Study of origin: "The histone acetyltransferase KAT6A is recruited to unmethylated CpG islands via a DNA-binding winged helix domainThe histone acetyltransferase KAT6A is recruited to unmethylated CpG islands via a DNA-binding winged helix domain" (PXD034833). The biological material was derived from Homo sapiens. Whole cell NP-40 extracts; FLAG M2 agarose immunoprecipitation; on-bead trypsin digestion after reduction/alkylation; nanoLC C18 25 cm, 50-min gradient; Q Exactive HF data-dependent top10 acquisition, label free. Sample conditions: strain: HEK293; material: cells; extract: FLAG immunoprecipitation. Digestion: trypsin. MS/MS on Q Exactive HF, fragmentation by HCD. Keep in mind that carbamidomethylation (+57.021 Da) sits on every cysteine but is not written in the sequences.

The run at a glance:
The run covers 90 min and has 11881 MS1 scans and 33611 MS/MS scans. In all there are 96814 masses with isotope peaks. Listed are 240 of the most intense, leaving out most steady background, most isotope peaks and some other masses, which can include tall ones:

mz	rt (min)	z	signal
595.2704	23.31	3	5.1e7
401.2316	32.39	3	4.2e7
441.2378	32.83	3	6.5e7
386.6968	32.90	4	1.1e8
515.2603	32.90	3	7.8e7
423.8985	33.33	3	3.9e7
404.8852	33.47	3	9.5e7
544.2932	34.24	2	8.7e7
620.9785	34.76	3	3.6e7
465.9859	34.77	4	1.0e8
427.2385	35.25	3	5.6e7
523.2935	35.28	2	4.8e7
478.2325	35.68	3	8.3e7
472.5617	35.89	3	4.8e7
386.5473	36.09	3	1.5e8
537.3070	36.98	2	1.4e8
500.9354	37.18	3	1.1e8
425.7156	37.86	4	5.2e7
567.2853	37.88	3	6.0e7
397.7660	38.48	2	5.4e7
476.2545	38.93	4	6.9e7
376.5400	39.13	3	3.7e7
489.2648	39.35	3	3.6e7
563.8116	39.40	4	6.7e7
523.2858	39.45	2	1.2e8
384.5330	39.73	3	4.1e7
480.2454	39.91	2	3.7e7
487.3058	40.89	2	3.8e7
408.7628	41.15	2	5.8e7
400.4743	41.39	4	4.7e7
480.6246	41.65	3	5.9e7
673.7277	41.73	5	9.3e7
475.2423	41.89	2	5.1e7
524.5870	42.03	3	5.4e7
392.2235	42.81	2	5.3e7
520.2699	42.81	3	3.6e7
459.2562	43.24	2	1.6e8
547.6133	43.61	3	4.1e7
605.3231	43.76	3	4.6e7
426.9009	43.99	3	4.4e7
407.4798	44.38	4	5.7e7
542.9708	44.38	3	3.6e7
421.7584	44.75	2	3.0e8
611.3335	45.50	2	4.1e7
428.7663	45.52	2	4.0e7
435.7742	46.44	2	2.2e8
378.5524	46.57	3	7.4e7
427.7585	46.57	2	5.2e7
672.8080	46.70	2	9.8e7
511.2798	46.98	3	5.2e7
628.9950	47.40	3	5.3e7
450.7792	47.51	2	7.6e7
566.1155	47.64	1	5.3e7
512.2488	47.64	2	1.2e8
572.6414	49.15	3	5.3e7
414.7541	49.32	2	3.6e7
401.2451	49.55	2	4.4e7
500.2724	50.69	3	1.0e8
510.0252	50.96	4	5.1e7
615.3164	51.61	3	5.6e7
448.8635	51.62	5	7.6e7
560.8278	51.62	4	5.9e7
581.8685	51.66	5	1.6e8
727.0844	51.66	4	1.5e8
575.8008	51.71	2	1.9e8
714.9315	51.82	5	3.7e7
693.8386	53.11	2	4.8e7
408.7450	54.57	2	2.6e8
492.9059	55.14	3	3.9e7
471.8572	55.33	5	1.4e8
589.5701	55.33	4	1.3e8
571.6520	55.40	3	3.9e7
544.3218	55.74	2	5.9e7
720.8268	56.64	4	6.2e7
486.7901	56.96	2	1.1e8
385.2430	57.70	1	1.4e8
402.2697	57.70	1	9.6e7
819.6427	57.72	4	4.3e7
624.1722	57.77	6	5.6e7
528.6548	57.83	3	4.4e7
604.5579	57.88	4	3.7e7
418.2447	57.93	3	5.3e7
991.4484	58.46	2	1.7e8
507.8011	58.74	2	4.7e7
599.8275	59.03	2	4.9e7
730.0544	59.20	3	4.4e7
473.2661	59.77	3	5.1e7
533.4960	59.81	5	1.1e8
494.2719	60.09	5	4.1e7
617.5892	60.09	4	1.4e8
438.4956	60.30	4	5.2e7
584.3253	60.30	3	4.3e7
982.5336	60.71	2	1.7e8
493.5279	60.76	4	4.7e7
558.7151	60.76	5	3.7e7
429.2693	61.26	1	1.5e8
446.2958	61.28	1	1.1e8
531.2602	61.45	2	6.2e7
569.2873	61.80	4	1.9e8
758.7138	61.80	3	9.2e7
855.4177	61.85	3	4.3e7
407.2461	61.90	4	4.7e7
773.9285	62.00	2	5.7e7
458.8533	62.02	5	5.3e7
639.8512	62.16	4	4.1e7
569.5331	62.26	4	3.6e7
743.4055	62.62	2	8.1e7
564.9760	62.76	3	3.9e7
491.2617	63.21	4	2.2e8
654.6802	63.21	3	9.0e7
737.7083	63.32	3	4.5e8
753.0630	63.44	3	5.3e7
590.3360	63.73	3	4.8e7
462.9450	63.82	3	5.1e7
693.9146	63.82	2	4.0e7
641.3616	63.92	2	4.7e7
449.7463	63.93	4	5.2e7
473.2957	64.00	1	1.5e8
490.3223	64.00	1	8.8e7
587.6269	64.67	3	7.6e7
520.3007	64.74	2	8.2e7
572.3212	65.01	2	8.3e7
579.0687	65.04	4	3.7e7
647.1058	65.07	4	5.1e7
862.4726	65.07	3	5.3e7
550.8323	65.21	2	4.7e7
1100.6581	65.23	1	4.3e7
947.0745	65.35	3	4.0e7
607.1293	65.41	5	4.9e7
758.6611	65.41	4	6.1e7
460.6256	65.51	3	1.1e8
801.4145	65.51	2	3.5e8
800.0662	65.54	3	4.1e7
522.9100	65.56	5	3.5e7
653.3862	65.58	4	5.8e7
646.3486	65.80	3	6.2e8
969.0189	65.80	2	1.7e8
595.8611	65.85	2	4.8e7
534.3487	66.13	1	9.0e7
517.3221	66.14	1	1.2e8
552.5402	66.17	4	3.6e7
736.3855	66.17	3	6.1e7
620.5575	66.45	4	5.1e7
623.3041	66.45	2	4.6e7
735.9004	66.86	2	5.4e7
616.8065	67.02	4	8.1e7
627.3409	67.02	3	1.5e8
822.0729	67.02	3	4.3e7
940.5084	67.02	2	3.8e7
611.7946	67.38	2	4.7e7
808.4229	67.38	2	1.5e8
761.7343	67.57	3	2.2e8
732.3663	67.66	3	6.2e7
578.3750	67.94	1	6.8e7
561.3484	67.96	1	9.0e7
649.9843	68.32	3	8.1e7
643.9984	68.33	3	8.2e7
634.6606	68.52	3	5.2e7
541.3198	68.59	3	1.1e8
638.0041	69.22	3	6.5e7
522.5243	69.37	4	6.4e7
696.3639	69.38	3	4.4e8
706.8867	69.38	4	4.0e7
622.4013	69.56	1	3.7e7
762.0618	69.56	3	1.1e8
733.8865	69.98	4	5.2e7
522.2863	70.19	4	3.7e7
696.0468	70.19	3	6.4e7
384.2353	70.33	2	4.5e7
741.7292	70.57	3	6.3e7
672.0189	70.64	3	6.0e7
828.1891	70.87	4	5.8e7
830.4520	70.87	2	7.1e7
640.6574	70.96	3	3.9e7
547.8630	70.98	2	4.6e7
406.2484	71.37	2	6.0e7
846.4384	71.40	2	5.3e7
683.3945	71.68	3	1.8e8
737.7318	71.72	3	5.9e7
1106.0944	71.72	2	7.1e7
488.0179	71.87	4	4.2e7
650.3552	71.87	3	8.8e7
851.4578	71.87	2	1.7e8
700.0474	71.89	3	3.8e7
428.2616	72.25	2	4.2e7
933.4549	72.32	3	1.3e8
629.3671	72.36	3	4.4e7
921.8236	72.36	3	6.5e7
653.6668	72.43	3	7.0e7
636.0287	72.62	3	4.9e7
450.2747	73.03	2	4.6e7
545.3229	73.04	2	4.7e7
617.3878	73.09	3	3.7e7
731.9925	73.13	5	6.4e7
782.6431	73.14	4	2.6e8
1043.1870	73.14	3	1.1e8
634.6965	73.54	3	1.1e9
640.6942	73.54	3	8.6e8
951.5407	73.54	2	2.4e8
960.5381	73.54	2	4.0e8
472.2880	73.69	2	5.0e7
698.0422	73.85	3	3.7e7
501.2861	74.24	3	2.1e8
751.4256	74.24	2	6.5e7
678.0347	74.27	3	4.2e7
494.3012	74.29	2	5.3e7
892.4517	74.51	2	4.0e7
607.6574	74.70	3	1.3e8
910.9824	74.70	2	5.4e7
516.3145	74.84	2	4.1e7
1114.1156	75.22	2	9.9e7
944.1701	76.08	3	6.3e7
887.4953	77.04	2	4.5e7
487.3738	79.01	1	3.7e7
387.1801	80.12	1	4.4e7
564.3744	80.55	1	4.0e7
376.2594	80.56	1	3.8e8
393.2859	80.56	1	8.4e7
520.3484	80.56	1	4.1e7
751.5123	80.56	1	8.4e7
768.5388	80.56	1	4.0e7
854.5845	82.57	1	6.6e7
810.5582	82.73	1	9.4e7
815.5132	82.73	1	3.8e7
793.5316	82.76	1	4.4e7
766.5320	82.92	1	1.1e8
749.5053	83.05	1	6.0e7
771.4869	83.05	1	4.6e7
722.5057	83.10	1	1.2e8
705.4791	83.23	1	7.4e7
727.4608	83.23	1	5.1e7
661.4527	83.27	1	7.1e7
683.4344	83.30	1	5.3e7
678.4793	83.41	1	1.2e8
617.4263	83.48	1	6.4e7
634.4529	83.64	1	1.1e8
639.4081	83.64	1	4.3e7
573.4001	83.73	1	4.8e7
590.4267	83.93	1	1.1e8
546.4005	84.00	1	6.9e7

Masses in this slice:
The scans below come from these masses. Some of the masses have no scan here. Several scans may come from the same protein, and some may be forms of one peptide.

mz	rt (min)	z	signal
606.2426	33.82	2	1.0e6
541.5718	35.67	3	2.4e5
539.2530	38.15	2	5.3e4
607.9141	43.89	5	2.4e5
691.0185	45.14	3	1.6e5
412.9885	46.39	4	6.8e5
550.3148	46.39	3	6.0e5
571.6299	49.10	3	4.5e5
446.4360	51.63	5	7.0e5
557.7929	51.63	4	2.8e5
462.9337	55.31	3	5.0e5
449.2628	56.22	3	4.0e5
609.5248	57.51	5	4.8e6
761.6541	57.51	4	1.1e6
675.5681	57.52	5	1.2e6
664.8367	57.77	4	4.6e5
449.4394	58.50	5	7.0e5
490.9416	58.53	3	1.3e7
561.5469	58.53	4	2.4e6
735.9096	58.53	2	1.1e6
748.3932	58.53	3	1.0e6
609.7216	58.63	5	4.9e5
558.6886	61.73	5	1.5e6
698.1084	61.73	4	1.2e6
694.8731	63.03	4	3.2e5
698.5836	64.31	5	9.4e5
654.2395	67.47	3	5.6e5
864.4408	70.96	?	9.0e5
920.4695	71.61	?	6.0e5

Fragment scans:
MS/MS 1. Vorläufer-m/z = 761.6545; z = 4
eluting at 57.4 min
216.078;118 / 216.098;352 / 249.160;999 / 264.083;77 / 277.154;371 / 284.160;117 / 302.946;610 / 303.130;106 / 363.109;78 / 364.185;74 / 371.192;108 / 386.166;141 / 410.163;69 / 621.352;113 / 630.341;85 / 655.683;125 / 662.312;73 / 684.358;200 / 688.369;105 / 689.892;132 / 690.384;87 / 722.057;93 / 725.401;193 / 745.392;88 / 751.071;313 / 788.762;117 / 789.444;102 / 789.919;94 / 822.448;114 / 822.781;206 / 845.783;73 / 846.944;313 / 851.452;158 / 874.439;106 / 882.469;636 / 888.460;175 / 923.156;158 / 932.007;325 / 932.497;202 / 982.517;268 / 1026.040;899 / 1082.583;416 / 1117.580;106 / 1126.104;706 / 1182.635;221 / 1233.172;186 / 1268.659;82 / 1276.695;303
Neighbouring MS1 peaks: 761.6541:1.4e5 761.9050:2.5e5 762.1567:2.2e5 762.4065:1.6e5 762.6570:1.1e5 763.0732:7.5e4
Assignments:
216.098 → internal SQ
249.160 → a2
277.154 → b2
303.130 → internal SQS
364.185 → b3
386.166 → internal ANEA
621.352 → y11^2
662.312 → b6-H2O
684.358 → y19^3
689.892 → y12^2
722.057 → y20^3
725.401 → y13^2
751.071 → y21^3
788.762 → y22^3
789.919 → y14^2
822.448 → y23^3
822.781 → y23^3 iso1
846.944 → y15^2
851.452 → y24^3
882.469 → y16^2
923.156 → y26^3
932.007 → y17^2
982.517 → y18^2
1026.040 → y19^2
1082.583 → y20^2
1117.580 → y21-NH3^2
1126.104 → y21^2
1182.635 → y22^2
1233.172 → y23^2
1276.695 → y24^2
Proposed sequence: IYSQSTLSLSTVANEAHNNLGVKRPTSR
Match probability: 99%
Alternatives: nothing close

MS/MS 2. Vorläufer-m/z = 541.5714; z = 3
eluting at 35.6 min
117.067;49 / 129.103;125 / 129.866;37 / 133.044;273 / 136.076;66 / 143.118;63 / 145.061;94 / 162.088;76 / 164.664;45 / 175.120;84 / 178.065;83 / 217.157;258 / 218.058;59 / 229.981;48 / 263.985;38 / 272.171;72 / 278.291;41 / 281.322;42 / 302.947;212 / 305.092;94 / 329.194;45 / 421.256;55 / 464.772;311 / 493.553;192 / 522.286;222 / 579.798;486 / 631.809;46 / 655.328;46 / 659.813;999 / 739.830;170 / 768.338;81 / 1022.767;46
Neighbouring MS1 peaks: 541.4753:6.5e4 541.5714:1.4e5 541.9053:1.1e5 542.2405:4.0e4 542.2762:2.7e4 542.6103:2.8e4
Assignments:
117.067 → a2
133.044 → imm(C(cam))
145.061 → b2
175.120 → y1
218.058 → internal GC
305.092 → b3
329.194 → y6^2
421.256 → y8^2
464.772 → y9^2
493.553 → y13^3
522.286 → y10^2
579.798 → y11^2
659.813 → y12^2
739.830 → y13^2
768.338 → y14^2
Proposed sequence: SGCCDDSALARSPAR
Match probability: 99%
Alternatives: nothing close

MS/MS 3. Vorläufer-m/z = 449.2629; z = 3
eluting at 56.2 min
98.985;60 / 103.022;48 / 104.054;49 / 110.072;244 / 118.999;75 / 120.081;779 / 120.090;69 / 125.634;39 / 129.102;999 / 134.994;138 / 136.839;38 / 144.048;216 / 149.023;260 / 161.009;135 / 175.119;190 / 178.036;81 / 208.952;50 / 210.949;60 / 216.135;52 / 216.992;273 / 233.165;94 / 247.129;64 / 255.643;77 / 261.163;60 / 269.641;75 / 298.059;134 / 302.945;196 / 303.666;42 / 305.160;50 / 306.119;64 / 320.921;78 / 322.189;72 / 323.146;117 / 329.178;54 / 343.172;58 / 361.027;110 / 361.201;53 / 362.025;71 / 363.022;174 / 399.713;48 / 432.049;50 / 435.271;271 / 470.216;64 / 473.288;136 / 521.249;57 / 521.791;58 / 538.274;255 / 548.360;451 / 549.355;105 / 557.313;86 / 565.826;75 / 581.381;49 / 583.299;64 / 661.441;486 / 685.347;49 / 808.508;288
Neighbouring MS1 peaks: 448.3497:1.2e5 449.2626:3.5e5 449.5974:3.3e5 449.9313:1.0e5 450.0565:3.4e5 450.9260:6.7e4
Assignments:
110.072 → imm(H)
120.081 → imm(F)
175.119 → y1
216.135 → b2
269.641 → b5^2
305.160 → y2-NH3
322.189 → y2
323.146 → internal ANH
343.172 → b6^2
399.713 → b7^2
435.271 → y3
470.216 → internal ANHF
473.288 → y7^2
521.249 → b5-NH3
521.791 → y8-NH3^2
538.274 → b5
548.360 → y4
557.313 → y9-NH3^2
565.826 → y9^2
661.441 → y5
685.347 → b6
808.508 → y6
Proposed sequence: SKANHFLILFR
Match probability: 99%
Alternatives: nothing close

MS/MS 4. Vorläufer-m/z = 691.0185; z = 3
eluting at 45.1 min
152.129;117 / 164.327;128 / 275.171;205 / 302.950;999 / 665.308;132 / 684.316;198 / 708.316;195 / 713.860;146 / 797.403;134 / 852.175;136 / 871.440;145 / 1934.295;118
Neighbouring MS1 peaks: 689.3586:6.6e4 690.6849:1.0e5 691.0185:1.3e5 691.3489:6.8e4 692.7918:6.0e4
Assignments:
275.171 → y3
684.316 → y12^2
708.316 → y6
797.403 → y14^2
Proposed sequence: SNKFIIHNALSHCCLAGK as its M+1 isotope
Match probability: 60%
Alternatives: nothing close

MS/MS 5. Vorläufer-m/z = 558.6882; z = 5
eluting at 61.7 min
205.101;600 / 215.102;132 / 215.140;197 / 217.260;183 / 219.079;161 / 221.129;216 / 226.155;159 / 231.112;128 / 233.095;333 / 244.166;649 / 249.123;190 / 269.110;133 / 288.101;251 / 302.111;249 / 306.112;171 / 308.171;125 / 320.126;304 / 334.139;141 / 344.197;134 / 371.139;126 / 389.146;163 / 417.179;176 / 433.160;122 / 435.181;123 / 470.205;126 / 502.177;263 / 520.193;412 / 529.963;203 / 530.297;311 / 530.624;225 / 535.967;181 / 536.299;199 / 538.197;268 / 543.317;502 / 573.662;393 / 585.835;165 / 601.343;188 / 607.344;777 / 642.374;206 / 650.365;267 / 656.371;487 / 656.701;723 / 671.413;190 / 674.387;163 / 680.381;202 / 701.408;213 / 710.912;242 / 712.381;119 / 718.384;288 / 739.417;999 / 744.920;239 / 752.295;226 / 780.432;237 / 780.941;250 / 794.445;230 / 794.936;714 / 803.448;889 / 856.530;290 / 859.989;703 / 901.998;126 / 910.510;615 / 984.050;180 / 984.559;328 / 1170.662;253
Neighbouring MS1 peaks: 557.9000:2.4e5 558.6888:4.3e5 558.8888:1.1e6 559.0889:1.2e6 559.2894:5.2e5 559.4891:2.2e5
Assignments:
205.101 → a2
215.102 → internal VD
215.140 → internal TI
219.079 → internal MS
221.129 → internal FT-CO
226.155 → y2-H2O
231.112 → internal FT-H2O
233.095 → b2
244.166 → y2
249.123 → internal FT
288.101 → internal SMS-H2O
302.111 → b3-H2O
306.112 → internal SMS
308.171 → internal GHL
320.126 → b3
334.139 → internal DAF
433.160 → b4-H2O
520.193 → b5-H2O
535.967 → y14^3
536.299 → y14^3 iso1
538.197 → b5
543.317 → y5
573.662 → y15^3
585.835 → y10^2
607.344 → y16^3
642.374 → y11^2
656.371 → y17^3
656.701 → y17^3 iso1
671.413 → y6
710.912 → y12^2
718.384 → y19^3
739.417 → y13^2
752.295 → b7
780.432 → y21^3
794.445 → y14-H2O^2
794.936 → y14-NH3^2
803.448 → y14^2
856.530 → y8
859.989 → y15^2
901.998 → y16-NH3^2
910.510 → y16^2
984.050 → y17^2
984.559 → y17^2 iso1
1170.662 → y10
Proposed sequence: TMSMSVDAFTIQGHLWQGKKPTTPK
Match probability: 99%
Alternatives: nothing close

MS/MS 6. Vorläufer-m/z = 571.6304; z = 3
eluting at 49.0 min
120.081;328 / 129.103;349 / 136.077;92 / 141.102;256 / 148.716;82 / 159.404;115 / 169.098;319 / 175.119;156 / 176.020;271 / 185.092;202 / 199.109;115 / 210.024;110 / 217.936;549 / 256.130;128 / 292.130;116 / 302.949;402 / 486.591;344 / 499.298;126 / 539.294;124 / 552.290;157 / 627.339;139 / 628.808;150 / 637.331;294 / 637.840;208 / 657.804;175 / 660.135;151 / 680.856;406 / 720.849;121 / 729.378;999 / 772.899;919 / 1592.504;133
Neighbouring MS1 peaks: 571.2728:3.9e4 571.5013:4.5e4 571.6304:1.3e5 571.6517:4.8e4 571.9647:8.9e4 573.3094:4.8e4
Assignments:
141.102 → a2
169.098 → b2
175.119 → y1
185.092 → internal PS
256.130 → b3
486.591 → y14^3
552.290 → y10^2
637.331 → y12^2
680.856 → y13^2
729.378 → y14^2
772.899 → y15^2
Proposed sequence: APSPSGLM(+15.99)SPSRLPGSR
Match probability: 90%
Alternatives: nothing close

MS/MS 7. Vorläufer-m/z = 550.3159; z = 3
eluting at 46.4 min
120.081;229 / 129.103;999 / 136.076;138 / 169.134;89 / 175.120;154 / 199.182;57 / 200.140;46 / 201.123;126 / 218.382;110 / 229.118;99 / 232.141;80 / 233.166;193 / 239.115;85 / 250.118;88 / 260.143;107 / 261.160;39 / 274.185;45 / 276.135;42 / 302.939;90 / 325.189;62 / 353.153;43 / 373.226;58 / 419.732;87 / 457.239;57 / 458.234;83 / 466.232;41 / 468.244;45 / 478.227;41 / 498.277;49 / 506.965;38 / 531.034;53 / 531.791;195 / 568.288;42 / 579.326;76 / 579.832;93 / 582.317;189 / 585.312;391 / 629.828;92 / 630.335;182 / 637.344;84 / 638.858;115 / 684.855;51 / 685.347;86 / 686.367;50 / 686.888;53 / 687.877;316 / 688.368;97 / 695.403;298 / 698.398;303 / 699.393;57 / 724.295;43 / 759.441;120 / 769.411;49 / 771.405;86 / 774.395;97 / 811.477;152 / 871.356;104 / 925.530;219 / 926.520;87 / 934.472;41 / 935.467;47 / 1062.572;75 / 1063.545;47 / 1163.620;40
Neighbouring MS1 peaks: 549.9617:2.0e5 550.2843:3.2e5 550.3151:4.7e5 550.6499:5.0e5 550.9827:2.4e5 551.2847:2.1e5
Assignments:
175.120 → y1
260.143 → b2
274.185 → y2
353.153 → internal THN
373.226 → b3
419.732 → b7^2
498.277 → y4
531.791 → y9^2
568.288 → y5-NH3
582.317 → y10^2
585.312 → y5
630.335 → y11-NH3^2
638.858 → y11^2
686.888 → y12-NH3^2
688.368 → b12^2
695.403 → y12^2
698.398 → y6
759.441 → y13^2
811.477 → y7
925.530 → y8
1062.572 → y9
1163.620 → y10
Proposed sequence: MKLLTHNLLSSHVR
Match probability: 99%
Alternatives: nothing close

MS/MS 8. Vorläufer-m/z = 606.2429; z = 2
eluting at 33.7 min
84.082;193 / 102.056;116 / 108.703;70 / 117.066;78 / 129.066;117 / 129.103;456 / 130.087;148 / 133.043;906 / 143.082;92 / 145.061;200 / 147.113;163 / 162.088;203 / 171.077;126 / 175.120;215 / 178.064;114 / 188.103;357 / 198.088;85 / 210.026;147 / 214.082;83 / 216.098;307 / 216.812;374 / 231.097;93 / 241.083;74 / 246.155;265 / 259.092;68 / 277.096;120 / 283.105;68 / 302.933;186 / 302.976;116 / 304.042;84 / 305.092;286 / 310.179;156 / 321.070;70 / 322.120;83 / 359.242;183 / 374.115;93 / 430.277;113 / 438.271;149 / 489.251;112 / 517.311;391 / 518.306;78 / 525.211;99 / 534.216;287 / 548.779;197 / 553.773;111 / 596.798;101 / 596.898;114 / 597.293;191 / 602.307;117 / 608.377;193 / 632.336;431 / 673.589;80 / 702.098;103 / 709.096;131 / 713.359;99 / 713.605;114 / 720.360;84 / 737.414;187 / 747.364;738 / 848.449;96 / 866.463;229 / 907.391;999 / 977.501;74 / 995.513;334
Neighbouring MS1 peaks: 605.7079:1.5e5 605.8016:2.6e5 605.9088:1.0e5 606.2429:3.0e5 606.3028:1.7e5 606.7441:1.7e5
Against scan 2, this peptide measures about 411.22 Da lighter. The peaks in common include scan 2's b2, b3 and y1. Moved by the same mass, divided by the ion's charge: that scan's y13^2 to 534.216 (y9^2 here).
Assignments:
117.066 → a2
133.043 → imm(C(cam))
145.061 → b2
175.120 → y1
246.155 → y2
277.096 → a3
305.092 → b3
359.242 → y3
430.277 → y4
517.311 → y5
525.211 → y9-H2O^2
534.216 → y9^2
632.336 → y6
747.364 → y7
907.391 → y8
Proposed sequence: SGCCDDSALAR
Match probability: 99%
Alternatives: nothing close

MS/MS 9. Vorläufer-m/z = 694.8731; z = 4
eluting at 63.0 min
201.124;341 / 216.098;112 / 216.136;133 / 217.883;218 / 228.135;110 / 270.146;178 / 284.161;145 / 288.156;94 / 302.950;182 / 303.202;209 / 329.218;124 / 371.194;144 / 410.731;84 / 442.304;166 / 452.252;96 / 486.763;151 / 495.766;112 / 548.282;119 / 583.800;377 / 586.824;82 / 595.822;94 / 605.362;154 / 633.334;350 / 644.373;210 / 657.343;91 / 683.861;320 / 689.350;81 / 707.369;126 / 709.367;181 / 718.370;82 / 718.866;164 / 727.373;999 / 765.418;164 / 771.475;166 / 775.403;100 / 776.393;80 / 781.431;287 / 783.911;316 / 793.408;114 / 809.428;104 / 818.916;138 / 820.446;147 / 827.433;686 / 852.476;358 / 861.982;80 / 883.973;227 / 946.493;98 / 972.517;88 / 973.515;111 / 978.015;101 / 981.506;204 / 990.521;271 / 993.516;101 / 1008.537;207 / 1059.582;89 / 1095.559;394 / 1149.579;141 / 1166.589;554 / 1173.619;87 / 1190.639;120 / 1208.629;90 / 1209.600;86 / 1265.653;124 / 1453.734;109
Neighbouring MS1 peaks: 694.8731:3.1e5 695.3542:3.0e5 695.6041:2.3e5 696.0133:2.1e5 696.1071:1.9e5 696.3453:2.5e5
Assignments:
201.124 → b2
216.098 → internal SQ
216.136 → internal SK
228.135 → internal NL
270.146 → internal SLS-H2O
288.156 → internal SLS
303.202 → y3
329.218 → b3
410.731 → b7^2
442.304 → b4
495.766 → b9-H2O^2
548.282 → y10^2
583.800 → y11^2
595.822 → b11-H2O^2
605.362 → b5
633.334 → y12^2
644.373 → y6
683.861 → y13^2
718.370 → y14-H2O^2
718.866 → y14-NH3^2
727.373 → y14^2
775.403 → y15-NH3^2
781.431 → y7
783.911 → y15^2
818.916 → y16-NH3^2
820.446 → b7
827.433 → y16^2
852.476 → y8
883.973 → y17^2
978.015 → y19^2
981.506 → y9
990.521 → b9-H2O
1008.537 → b9
1095.559 → y10
1149.579 → y11-NH3
1166.589 → y11
1190.639 → b11-H2O
1265.653 → y12
1453.734 → y14
Proposed sequence: LSKIYSQSTLSLSTVANEAHNNLGVK as its M+2 isotope
Match probability: 99%
Alternatives: nothing close

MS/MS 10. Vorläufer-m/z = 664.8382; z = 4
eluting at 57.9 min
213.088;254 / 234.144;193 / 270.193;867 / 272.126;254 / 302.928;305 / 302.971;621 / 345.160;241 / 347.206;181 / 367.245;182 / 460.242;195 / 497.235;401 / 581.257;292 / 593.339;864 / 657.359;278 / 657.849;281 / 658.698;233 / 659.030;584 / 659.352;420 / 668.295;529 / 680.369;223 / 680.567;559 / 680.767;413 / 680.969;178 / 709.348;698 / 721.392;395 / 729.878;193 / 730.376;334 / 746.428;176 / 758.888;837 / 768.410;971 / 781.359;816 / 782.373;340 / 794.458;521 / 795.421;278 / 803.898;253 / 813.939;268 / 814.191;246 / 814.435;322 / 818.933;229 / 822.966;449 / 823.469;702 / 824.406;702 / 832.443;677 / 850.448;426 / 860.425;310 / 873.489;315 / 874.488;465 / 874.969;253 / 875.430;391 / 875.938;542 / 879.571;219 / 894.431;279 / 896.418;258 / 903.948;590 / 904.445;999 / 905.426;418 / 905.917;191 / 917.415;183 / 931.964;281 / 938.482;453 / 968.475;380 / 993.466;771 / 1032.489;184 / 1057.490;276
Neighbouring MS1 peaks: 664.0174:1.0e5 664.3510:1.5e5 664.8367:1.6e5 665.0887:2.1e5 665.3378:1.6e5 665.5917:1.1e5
Assignments:
234.144 → y2
270.193 → b2
367.245 → b3
460.242 → b8-H2O^2
497.235 → y9^2
581.257 → y5
593.339 → b5
668.295 → y6
721.392 → b6
768.410 → b13^2
803.898 → y14^2
832.443 → b14^2
850.448 → b7
860.425 → y15^2
896.418 → y8
903.948 → y16^2
904.445 → y16^2 iso1
938.482 → b16^2
968.475 → y17^2
993.466 → y9
1032.489 → y18^2
Proposed sequence: RLPPEQESLSRLEQPDLSSEMSK
Match probability: 99%
Alternatives: nothing close

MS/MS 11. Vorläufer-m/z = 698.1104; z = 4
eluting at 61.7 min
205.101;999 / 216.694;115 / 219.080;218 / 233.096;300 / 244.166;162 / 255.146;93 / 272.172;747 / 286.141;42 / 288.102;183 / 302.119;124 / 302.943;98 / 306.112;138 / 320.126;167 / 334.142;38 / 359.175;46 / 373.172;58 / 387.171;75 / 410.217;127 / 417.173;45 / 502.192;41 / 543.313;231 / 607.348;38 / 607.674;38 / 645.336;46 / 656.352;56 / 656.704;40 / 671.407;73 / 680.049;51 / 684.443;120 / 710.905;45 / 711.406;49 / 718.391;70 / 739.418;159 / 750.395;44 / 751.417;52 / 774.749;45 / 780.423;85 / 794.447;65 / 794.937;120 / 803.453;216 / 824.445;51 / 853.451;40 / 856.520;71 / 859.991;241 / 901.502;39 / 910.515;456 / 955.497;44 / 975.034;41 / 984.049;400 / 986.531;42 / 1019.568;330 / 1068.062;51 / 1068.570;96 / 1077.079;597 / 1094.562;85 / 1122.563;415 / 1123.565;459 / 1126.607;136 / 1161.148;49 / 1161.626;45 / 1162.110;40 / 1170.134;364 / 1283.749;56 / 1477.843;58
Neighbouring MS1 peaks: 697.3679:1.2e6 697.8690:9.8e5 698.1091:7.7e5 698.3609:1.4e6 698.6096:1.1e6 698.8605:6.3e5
The same neutral mass as scan 5, at another charge and at about the same time. Recurring here: that scan's y13^2, y14^2, y15^2, y16^2, y16^3, y17^2, y19^3 and y21^3.
Assignments:
205.101 → a2
219.080 → internal MS
233.096 → b2
244.166 → y2
286.141 → internal VDA
288.102 → internal SMS-H2O
302.119 → b3-H2O
306.112 → internal SMS
320.126 → b3
334.142 → internal DAF
373.172 → internal SVDA
543.313 → y5
607.348 → y16^3
671.407 → y6
680.049 → y18^3
710.905 → y12^2
711.406 → y12^2 iso1
718.391 → y19^3
739.418 → y13^2
751.417 → y20^3
780.423 → y21^3
794.447 → y14-H2O^2
794.937 → y14-NH3^2
803.453 → y14^2
856.520 → y8
859.991 → y15^2
901.502 → y16-H2O^2
910.515 → y16^2
975.034 → y17-H2O^2
984.049 → y17^2
1019.568 → y18^2
1068.062 → y19-H2O^2
1068.570 → y19-NH3^2
1077.079 → y19^2
1126.607 → y20^2
1161.626 → y21-NH3^2
1170.134 → y21^2
1283.749 → y11
1477.843 → y13
Proposed sequence: TMSMSVDAFTIQGHLWQGKKPTTPK
Match probability: 99%
Alternatives: nothing close

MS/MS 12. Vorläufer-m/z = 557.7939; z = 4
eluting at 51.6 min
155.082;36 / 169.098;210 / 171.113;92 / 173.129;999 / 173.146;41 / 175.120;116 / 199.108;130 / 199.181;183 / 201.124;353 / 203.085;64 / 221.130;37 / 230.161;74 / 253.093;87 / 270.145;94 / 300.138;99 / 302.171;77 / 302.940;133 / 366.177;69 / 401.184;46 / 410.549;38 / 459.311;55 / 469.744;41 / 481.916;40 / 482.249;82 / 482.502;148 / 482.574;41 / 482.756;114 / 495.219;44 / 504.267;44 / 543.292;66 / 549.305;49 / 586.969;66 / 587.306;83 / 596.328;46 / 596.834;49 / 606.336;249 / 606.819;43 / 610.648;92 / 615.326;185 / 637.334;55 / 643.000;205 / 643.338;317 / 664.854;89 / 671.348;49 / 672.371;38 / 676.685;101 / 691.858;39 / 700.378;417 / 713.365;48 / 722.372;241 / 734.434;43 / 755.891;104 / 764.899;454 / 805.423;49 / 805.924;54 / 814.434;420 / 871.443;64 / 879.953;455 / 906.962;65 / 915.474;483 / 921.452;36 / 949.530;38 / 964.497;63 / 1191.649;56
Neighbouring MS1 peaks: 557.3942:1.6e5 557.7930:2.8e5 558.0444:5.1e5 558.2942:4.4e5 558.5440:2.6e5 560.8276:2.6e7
Assignments:
169.098 → internal PA
171.113 → internal GI
173.129 → a2
175.120 → y1
199.108 → internal TP
201.124 → b2
203.085 → internal AM
221.130 → y5^3
230.161 → y3^2
270.145 → internal TPA
300.138 → internal PAM
302.171 → b3
401.184 → internal TPAM
410.549 → y9^3
459.311 → y3
469.744 → y7^2
482.502 → y16^4
482.756 → y16^4 iso1
543.292 → y13^3
586.969 → y14^3
587.306 → y14^3 iso1
606.819 → y9-NH3^2
610.648 → y15^3
615.326 → y9^2
637.334 → b12-NH3^2
643.000 → y16^3
643.338 → y16^3 iso1
676.685 → y17^3
691.858 → y11-NH3^2
700.378 → b7
755.891 → y12-H2O^2
764.899 → y12^2
805.423 → y13-H2O^2
805.924 → y13-NH3^2
814.434 → y13^2
871.443 → y14-NH3^2
879.953 → y14^2
906.962 → y15-NH3^2
915.474 → y15^2
921.452 → y7-NH3
Proposed sequence: TVTPAMVEGIYKYNSDRKR
Match probability: 99%
Alternatives: nothing close

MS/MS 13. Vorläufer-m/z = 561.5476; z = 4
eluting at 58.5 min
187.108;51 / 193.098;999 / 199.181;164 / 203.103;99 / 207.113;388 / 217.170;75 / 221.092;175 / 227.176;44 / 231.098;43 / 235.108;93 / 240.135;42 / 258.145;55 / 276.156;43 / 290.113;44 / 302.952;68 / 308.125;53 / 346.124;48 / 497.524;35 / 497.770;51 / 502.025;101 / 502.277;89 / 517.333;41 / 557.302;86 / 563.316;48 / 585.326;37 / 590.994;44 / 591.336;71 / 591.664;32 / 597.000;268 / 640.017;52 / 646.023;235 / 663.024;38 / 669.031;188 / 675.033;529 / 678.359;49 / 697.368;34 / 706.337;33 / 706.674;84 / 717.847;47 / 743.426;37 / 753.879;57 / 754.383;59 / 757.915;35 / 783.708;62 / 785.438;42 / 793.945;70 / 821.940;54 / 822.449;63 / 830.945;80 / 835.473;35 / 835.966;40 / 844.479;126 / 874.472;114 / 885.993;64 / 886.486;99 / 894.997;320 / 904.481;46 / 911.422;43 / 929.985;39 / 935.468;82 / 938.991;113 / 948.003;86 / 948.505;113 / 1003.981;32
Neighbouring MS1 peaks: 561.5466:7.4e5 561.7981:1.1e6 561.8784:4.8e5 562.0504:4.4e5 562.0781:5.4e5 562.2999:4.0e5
Assignments:
193.098 → a2
203.103 → internal TT
207.113 → internal SF-CO
221.092 → b2
235.108 → internal SF
258.145 → y2-H2O
276.156 → y2
290.113 → b3-H2O
308.125 → b3
517.333 → y4
563.316 → y14^3
597.000 → y15^3
646.023 → y16^3
675.033 → y17^3
743.426 → y12^2
785.438 → y13-NH3^2
793.945 → y13^2
835.473 → y14-H2O^2
835.966 → y14-NH3^2
844.479 → y14^2
885.993 → y15-H2O^2
886.486 → y15-NH3^2
894.997 → y15^2
Proposed sequence: GYSFTTTAEREIVRDIKEK
Match probability: 90%
Alternatives: nothing close

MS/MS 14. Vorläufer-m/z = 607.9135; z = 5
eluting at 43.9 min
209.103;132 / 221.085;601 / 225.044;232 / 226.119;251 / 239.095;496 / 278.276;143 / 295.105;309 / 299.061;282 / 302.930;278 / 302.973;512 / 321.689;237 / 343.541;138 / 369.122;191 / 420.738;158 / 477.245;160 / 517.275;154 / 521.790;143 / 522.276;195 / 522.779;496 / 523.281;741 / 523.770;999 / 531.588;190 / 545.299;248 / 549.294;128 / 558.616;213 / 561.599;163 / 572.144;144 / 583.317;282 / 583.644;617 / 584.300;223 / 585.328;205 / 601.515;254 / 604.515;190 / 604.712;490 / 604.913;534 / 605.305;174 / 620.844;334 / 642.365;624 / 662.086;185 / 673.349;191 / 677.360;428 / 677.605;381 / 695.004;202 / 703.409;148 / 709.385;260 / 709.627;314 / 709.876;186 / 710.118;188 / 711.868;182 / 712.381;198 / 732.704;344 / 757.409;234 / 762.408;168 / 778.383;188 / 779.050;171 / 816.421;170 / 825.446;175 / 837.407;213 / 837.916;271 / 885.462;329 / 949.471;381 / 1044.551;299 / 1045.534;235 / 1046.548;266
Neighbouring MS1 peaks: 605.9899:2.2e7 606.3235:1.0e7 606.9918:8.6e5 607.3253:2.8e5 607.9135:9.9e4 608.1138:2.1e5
Assignments:
321.689 → y5^2
420.738 → b7^2
477.245 → b4
558.616 → y14^3
561.599 → b14^3
585.328 → y10^2
604.515 → p-NH3^5
604.712 → p-NH3^5 iso1
604.913 → p-NH3^5 iso2
620.844 → y11^2
642.365 → y5
673.349 → b12-NH3^2
703.409 → b6
732.704 → y19^3
757.409 → y13^2
778.383 → y20^3
837.407 → y14^2
837.916 → y14^2 iso1
885.462 → y7
949.471 → y16^2
Proposed sequence: SNKFIIHNALSHCCLAGKVNEPQKNR
Match probability: 90%
Alternatives: nothing close

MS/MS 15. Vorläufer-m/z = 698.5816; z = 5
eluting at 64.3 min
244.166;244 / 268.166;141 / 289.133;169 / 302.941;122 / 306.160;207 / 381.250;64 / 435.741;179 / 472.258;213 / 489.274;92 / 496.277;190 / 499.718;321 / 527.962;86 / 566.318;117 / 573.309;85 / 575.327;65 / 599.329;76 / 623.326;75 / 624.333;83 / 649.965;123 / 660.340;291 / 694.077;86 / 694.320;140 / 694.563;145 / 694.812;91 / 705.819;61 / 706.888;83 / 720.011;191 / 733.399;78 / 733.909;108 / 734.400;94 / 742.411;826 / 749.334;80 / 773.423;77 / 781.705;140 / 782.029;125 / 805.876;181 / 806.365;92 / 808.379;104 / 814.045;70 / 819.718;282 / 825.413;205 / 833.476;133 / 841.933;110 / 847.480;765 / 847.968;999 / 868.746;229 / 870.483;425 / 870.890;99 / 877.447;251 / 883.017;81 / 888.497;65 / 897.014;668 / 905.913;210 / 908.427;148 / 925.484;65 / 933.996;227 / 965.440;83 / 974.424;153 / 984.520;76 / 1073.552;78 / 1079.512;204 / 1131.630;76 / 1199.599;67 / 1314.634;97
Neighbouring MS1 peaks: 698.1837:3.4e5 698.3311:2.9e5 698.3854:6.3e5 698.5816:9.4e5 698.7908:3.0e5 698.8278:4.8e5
Assignments:
244.166 → y2
268.166 → internal PGL
381.250 → internal APLV
435.741 → y8^2
472.258 → y4
496.277 → internal PGLLD
566.318 → b10^2
573.309 → y5
624.333 → internal PGLLDQ
660.340 → y6
706.888 → b13^2
733.399 → b14-H2O^2
742.411 → b14^2
773.423 → y7
847.480 → b16^2
870.483 → y8
888.497 → b17-NH3^2
897.014 → b17^2
984.520 → y9
1131.630 → b10
1199.599 → y11
1314.634 → y12
Proposed sequence: KGPKRPQQPNPPSAPLVPGLLDQSNPLSTPMPK as its M+2 isotope
Match probability: 85%
Alternatives: nothing close

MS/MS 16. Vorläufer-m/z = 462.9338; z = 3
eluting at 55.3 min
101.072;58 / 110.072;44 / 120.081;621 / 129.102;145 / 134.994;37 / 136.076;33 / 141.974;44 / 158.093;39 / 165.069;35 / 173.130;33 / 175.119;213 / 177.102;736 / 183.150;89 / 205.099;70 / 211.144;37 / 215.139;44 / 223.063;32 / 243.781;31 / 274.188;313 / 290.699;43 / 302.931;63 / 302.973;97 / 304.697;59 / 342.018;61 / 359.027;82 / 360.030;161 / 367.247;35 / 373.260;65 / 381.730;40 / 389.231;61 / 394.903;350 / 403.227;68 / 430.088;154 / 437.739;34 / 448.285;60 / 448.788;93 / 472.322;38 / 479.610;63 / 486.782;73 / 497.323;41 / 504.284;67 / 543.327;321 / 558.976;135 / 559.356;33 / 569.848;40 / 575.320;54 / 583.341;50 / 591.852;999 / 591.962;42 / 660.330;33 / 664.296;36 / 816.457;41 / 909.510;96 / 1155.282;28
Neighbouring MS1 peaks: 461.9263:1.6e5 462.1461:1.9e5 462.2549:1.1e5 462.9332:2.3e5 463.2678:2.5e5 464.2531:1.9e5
Assignments:
101.072 → imm(Q)
120.081 → imm(F)
158.093 → y1-NH3
175.119 → y1
177.102 → a2
183.150 → internal PL-CO
205.099 → b2
211.144 → internal PL
274.188 → y2
367.247 → internal PLR
394.903 → y10^3
403.227 → y3
486.782 → y8^2
504.284 → y4
543.327 → y9^2
575.320 → y5
583.341 → y10-NH3^2
591.852 → y10^2
816.457 → y7
Proposed sequence: GFPLRLQATEVR
Match probability: 99%
Alternatives: nothing close

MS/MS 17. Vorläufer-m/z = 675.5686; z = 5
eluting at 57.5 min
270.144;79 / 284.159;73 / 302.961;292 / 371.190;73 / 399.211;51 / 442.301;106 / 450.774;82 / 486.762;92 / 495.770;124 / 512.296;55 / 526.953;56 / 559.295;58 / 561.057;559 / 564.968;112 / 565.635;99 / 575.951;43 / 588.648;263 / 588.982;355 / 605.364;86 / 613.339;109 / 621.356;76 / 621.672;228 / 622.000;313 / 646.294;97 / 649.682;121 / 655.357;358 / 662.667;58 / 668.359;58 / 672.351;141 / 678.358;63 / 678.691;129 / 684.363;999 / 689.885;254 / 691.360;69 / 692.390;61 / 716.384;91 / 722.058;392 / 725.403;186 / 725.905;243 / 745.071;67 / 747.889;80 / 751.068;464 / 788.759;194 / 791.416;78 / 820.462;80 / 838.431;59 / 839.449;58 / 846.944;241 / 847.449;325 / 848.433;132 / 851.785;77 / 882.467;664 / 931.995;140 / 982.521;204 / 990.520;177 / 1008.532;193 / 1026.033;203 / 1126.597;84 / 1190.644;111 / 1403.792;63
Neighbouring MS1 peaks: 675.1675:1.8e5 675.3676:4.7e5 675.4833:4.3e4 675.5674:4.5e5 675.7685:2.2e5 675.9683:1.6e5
Assignments:
442.301 → b4
450.774 → y8^2
495.770 → b9-H2O^2
526.953 → y14^3
564.968 → y15^3
588.648 → y16^3
588.982 → y16^3 iso1
605.364 → b5
621.356 → y11^2
621.672 → y17^3
655.357 → y18^3
684.363 → y19^3
689.885 → y12^2
692.390 → b6
722.058 → y20^3
725.403 → y13^2
725.905 → y13^2 iso1
751.068 → y21^3
788.759 → y22^3
820.462 → b7
838.431 → y15-NH3^2
846.944 → y15^2
847.449 → y15^2 iso1
882.467 → y16^2
931.995 → y17^2
982.521 → y18^2
990.520 → b9-H2O
1008.532 → b9
1026.033 → y19^2
1190.644 → b11-H2O
Proposed sequence: LSKIYSQSTLSLSTVANEAHNNLGVKRPTSR as its M+2 isotope
Match probability: 99%
Alternatives: nothing close

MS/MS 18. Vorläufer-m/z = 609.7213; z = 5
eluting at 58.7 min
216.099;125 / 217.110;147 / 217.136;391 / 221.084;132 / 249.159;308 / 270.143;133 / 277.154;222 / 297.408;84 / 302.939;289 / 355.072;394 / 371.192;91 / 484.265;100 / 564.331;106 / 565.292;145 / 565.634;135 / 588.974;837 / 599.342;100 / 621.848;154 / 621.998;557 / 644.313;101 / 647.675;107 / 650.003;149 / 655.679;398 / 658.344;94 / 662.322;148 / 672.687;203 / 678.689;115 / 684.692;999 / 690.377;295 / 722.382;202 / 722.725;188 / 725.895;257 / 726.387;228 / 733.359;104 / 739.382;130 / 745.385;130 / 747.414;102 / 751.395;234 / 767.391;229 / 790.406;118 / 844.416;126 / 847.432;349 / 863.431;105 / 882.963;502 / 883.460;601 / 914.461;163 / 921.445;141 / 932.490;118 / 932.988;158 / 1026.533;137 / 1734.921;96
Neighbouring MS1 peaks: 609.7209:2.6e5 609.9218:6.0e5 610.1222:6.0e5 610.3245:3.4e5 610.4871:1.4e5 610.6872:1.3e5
Relative to scan 1, this peptide measures about 0.98 Da heavier. Recurring here: that scan's b2. Moved by the same mass, divided by the ion's charge: that scan's y11^2 to 621.848, y12^2 to 690.377, y13^2 to 725.895, y15^2 to 847.432, y16^2 to 882.963.
Assignments:
216.099 → internal SQ
249.159 → a2
277.154 → b2
484.265 → y13^3
564.331 → y10^2
565.292 → y15^3
588.974 → y16^3
621.848 → y11^2
621.998 → y17^3
655.679 → y18^3
684.692 → y19^3
690.377 → y12^2
722.382 → y20^3
725.895 → y13^2
751.395 → y21^3
847.432 → y15^2
882.963 → y16^2
883.460 → y16^2 iso1
932.490 → y17^2
932.988 → y17^2 iso1
1026.533 → y19^2
Proposed sequence: IYSQSTLSLSTVANEAHN(+0.98)NLGVKRPTSR
Match probability: 75%
Alternatives: IYSQSTLSLSTVANEAHNN(+0.98)LGVKRPTSR (prob. 15%)
Localization is not certain.

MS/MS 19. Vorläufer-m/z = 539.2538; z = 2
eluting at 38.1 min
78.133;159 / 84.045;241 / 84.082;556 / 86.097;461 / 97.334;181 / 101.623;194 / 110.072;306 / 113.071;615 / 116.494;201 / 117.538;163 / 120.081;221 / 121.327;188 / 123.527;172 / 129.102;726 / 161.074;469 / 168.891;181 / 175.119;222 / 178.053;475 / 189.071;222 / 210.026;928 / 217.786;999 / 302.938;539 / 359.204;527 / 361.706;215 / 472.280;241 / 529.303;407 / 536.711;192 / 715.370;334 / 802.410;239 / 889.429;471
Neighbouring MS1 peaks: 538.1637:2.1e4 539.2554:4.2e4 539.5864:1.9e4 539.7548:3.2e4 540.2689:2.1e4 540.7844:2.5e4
Assignments:
84.045 → imm(E-H2O)
86.097 → imm(L/I)
161.074 → a2
175.119 → y1
189.071 → b2
359.204 → y3
472.280 → y4
529.303 → y5
715.370 → y7
802.410 → y8
889.429 → y9
Proposed sequence: GMSSGEGLPSR
Match probability: 99%
Alternatives: nothing close

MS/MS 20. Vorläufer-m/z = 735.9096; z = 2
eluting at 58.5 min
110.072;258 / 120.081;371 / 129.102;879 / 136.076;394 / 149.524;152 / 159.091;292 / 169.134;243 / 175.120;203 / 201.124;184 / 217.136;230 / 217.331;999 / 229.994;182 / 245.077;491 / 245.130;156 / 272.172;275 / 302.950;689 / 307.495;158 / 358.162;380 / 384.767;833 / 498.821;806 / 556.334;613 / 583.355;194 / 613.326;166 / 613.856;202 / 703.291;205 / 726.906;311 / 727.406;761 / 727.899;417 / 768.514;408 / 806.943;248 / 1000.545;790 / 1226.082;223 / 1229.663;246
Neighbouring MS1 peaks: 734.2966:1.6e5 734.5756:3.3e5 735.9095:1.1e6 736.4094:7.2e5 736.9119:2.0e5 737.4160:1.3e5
Assignments:
175.120 → y1
217.136 → a2
245.130 → b2
272.172 → y2
384.767 → y6^2
498.821 → y8^2
556.334 → y9^2
613.856 → y10^2
703.291 → b6
726.906 → p-H2O^2
727.406 → p-NH3^2
768.514 → y6
Proposed sequence: LMDDLDKVLRPR
Match probability: 99%
Alternatives: nothing close

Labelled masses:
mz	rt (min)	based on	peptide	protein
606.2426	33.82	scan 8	SGCCDDSALAR	CAMSAP3
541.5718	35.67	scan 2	SGCCDDSALARSPAR	CAMSAP3
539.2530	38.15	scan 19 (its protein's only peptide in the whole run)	GMSSGEGLPSR	TASP1 (rests on one peptide)
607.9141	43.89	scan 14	SNKFIIHNALSHCCLAGKVNEPQKNR	CAMSAP3
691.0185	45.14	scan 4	SNKFIIHNALSHCCLAGK as its M+1 isotope (uncertain)	CAMSAP3, if the peptide is right
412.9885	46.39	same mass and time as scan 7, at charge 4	MKLLTHNLLSSHVR	TRMT112
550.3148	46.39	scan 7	MKLLTHNLLSSHVR	TRMT112
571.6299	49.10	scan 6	APSPSGLM(+15.99)SPSRLPGSR	CAMSAP3
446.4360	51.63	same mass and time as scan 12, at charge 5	TVTPAMVEGIYKYNSDRKR	CAMSAP3
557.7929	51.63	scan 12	TVTPAMVEGIYKYNSDRKR	CAMSAP3
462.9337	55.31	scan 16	GFPLRLQATEVR	TRMT112
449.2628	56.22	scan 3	SKANHFLILFR	CAMSAP3
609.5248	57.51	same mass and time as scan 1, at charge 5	IYSQSTLSLSTVANEAHNNLGVKRPTSR	CAMSAP3
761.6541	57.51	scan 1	IYSQSTLSLSTVANEAHNNLGVKRPTSR	CAMSAP3
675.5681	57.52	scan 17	LSKIYSQSTLSLSTVANEAHNNLGVKRPTSR as its M+2 isotope	CAMSAP3
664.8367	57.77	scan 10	RLPPEQESLSRLEQPDLSSEMSK	GTF3C2
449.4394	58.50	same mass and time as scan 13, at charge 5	GYSFTTTAEREIVRDIKEK	ACTB (or a close relative)
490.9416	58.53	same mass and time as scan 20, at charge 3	LMDDLDKVLRPR	CAMSAP3
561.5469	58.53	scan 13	GYSFTTTAEREIVRDIKEK	ACTB (or a close relative)
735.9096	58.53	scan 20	LMDDLDKVLRPR	CAMSAP3
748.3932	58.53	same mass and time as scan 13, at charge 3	GYSFTTTAEREIVRDIKEK	ACTB (or a close relative)
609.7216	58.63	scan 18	IYSQSTLSLSTVANEAHN(+0.98)NLGVKRPTSR (site uncertain)	CAMSAP3
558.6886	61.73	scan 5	TMSMSVDAFTIQGHLWQGKKPTTPK	CAMSAP3
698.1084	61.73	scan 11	TMSMSVDAFTIQGHLWQGKKPTTPK	CAMSAP3
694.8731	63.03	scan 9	LSKIYSQSTLSLSTVANEAHNNLGVK as its M+2 isotope	CAMSAP3
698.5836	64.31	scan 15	KGPKRPQQPNPPSAPLVPGLLDQSNPLSTPMPK as its M+2 isotope	GTF3C2
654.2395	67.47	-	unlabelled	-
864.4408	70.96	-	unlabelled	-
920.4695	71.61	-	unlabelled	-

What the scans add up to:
- Scans 1, 2, 3, 5, 6, 8, 9, 11, 12, 14, 17, 18 and 20: 11 peptides of Calmodulin-regulated spectrin-associated protein 3 (CAMSAP3, Q9P1Y5). These scans cover residues 990-1001, 1020-1034, 1041-1088, 1120-1145, 1153-1163, 1192-1210 and 1218-1242 of its 1249 residues. Scan 4 may belong here too.
- Scans 7 and 16: 2 peptides of Multifunctional methyltransferase subunit TRM112-like protein (TRMT112, Q9UI30). These scans cover residues 1-14 and 20-31 of its 125 residues.
- Scans 10 and 15: 2 peptides of General transcription factor 3C polypeptide 2 (GTF3C2, Q8WUA4). These scans cover residues 68-90 and 109-141 of its 911 residues.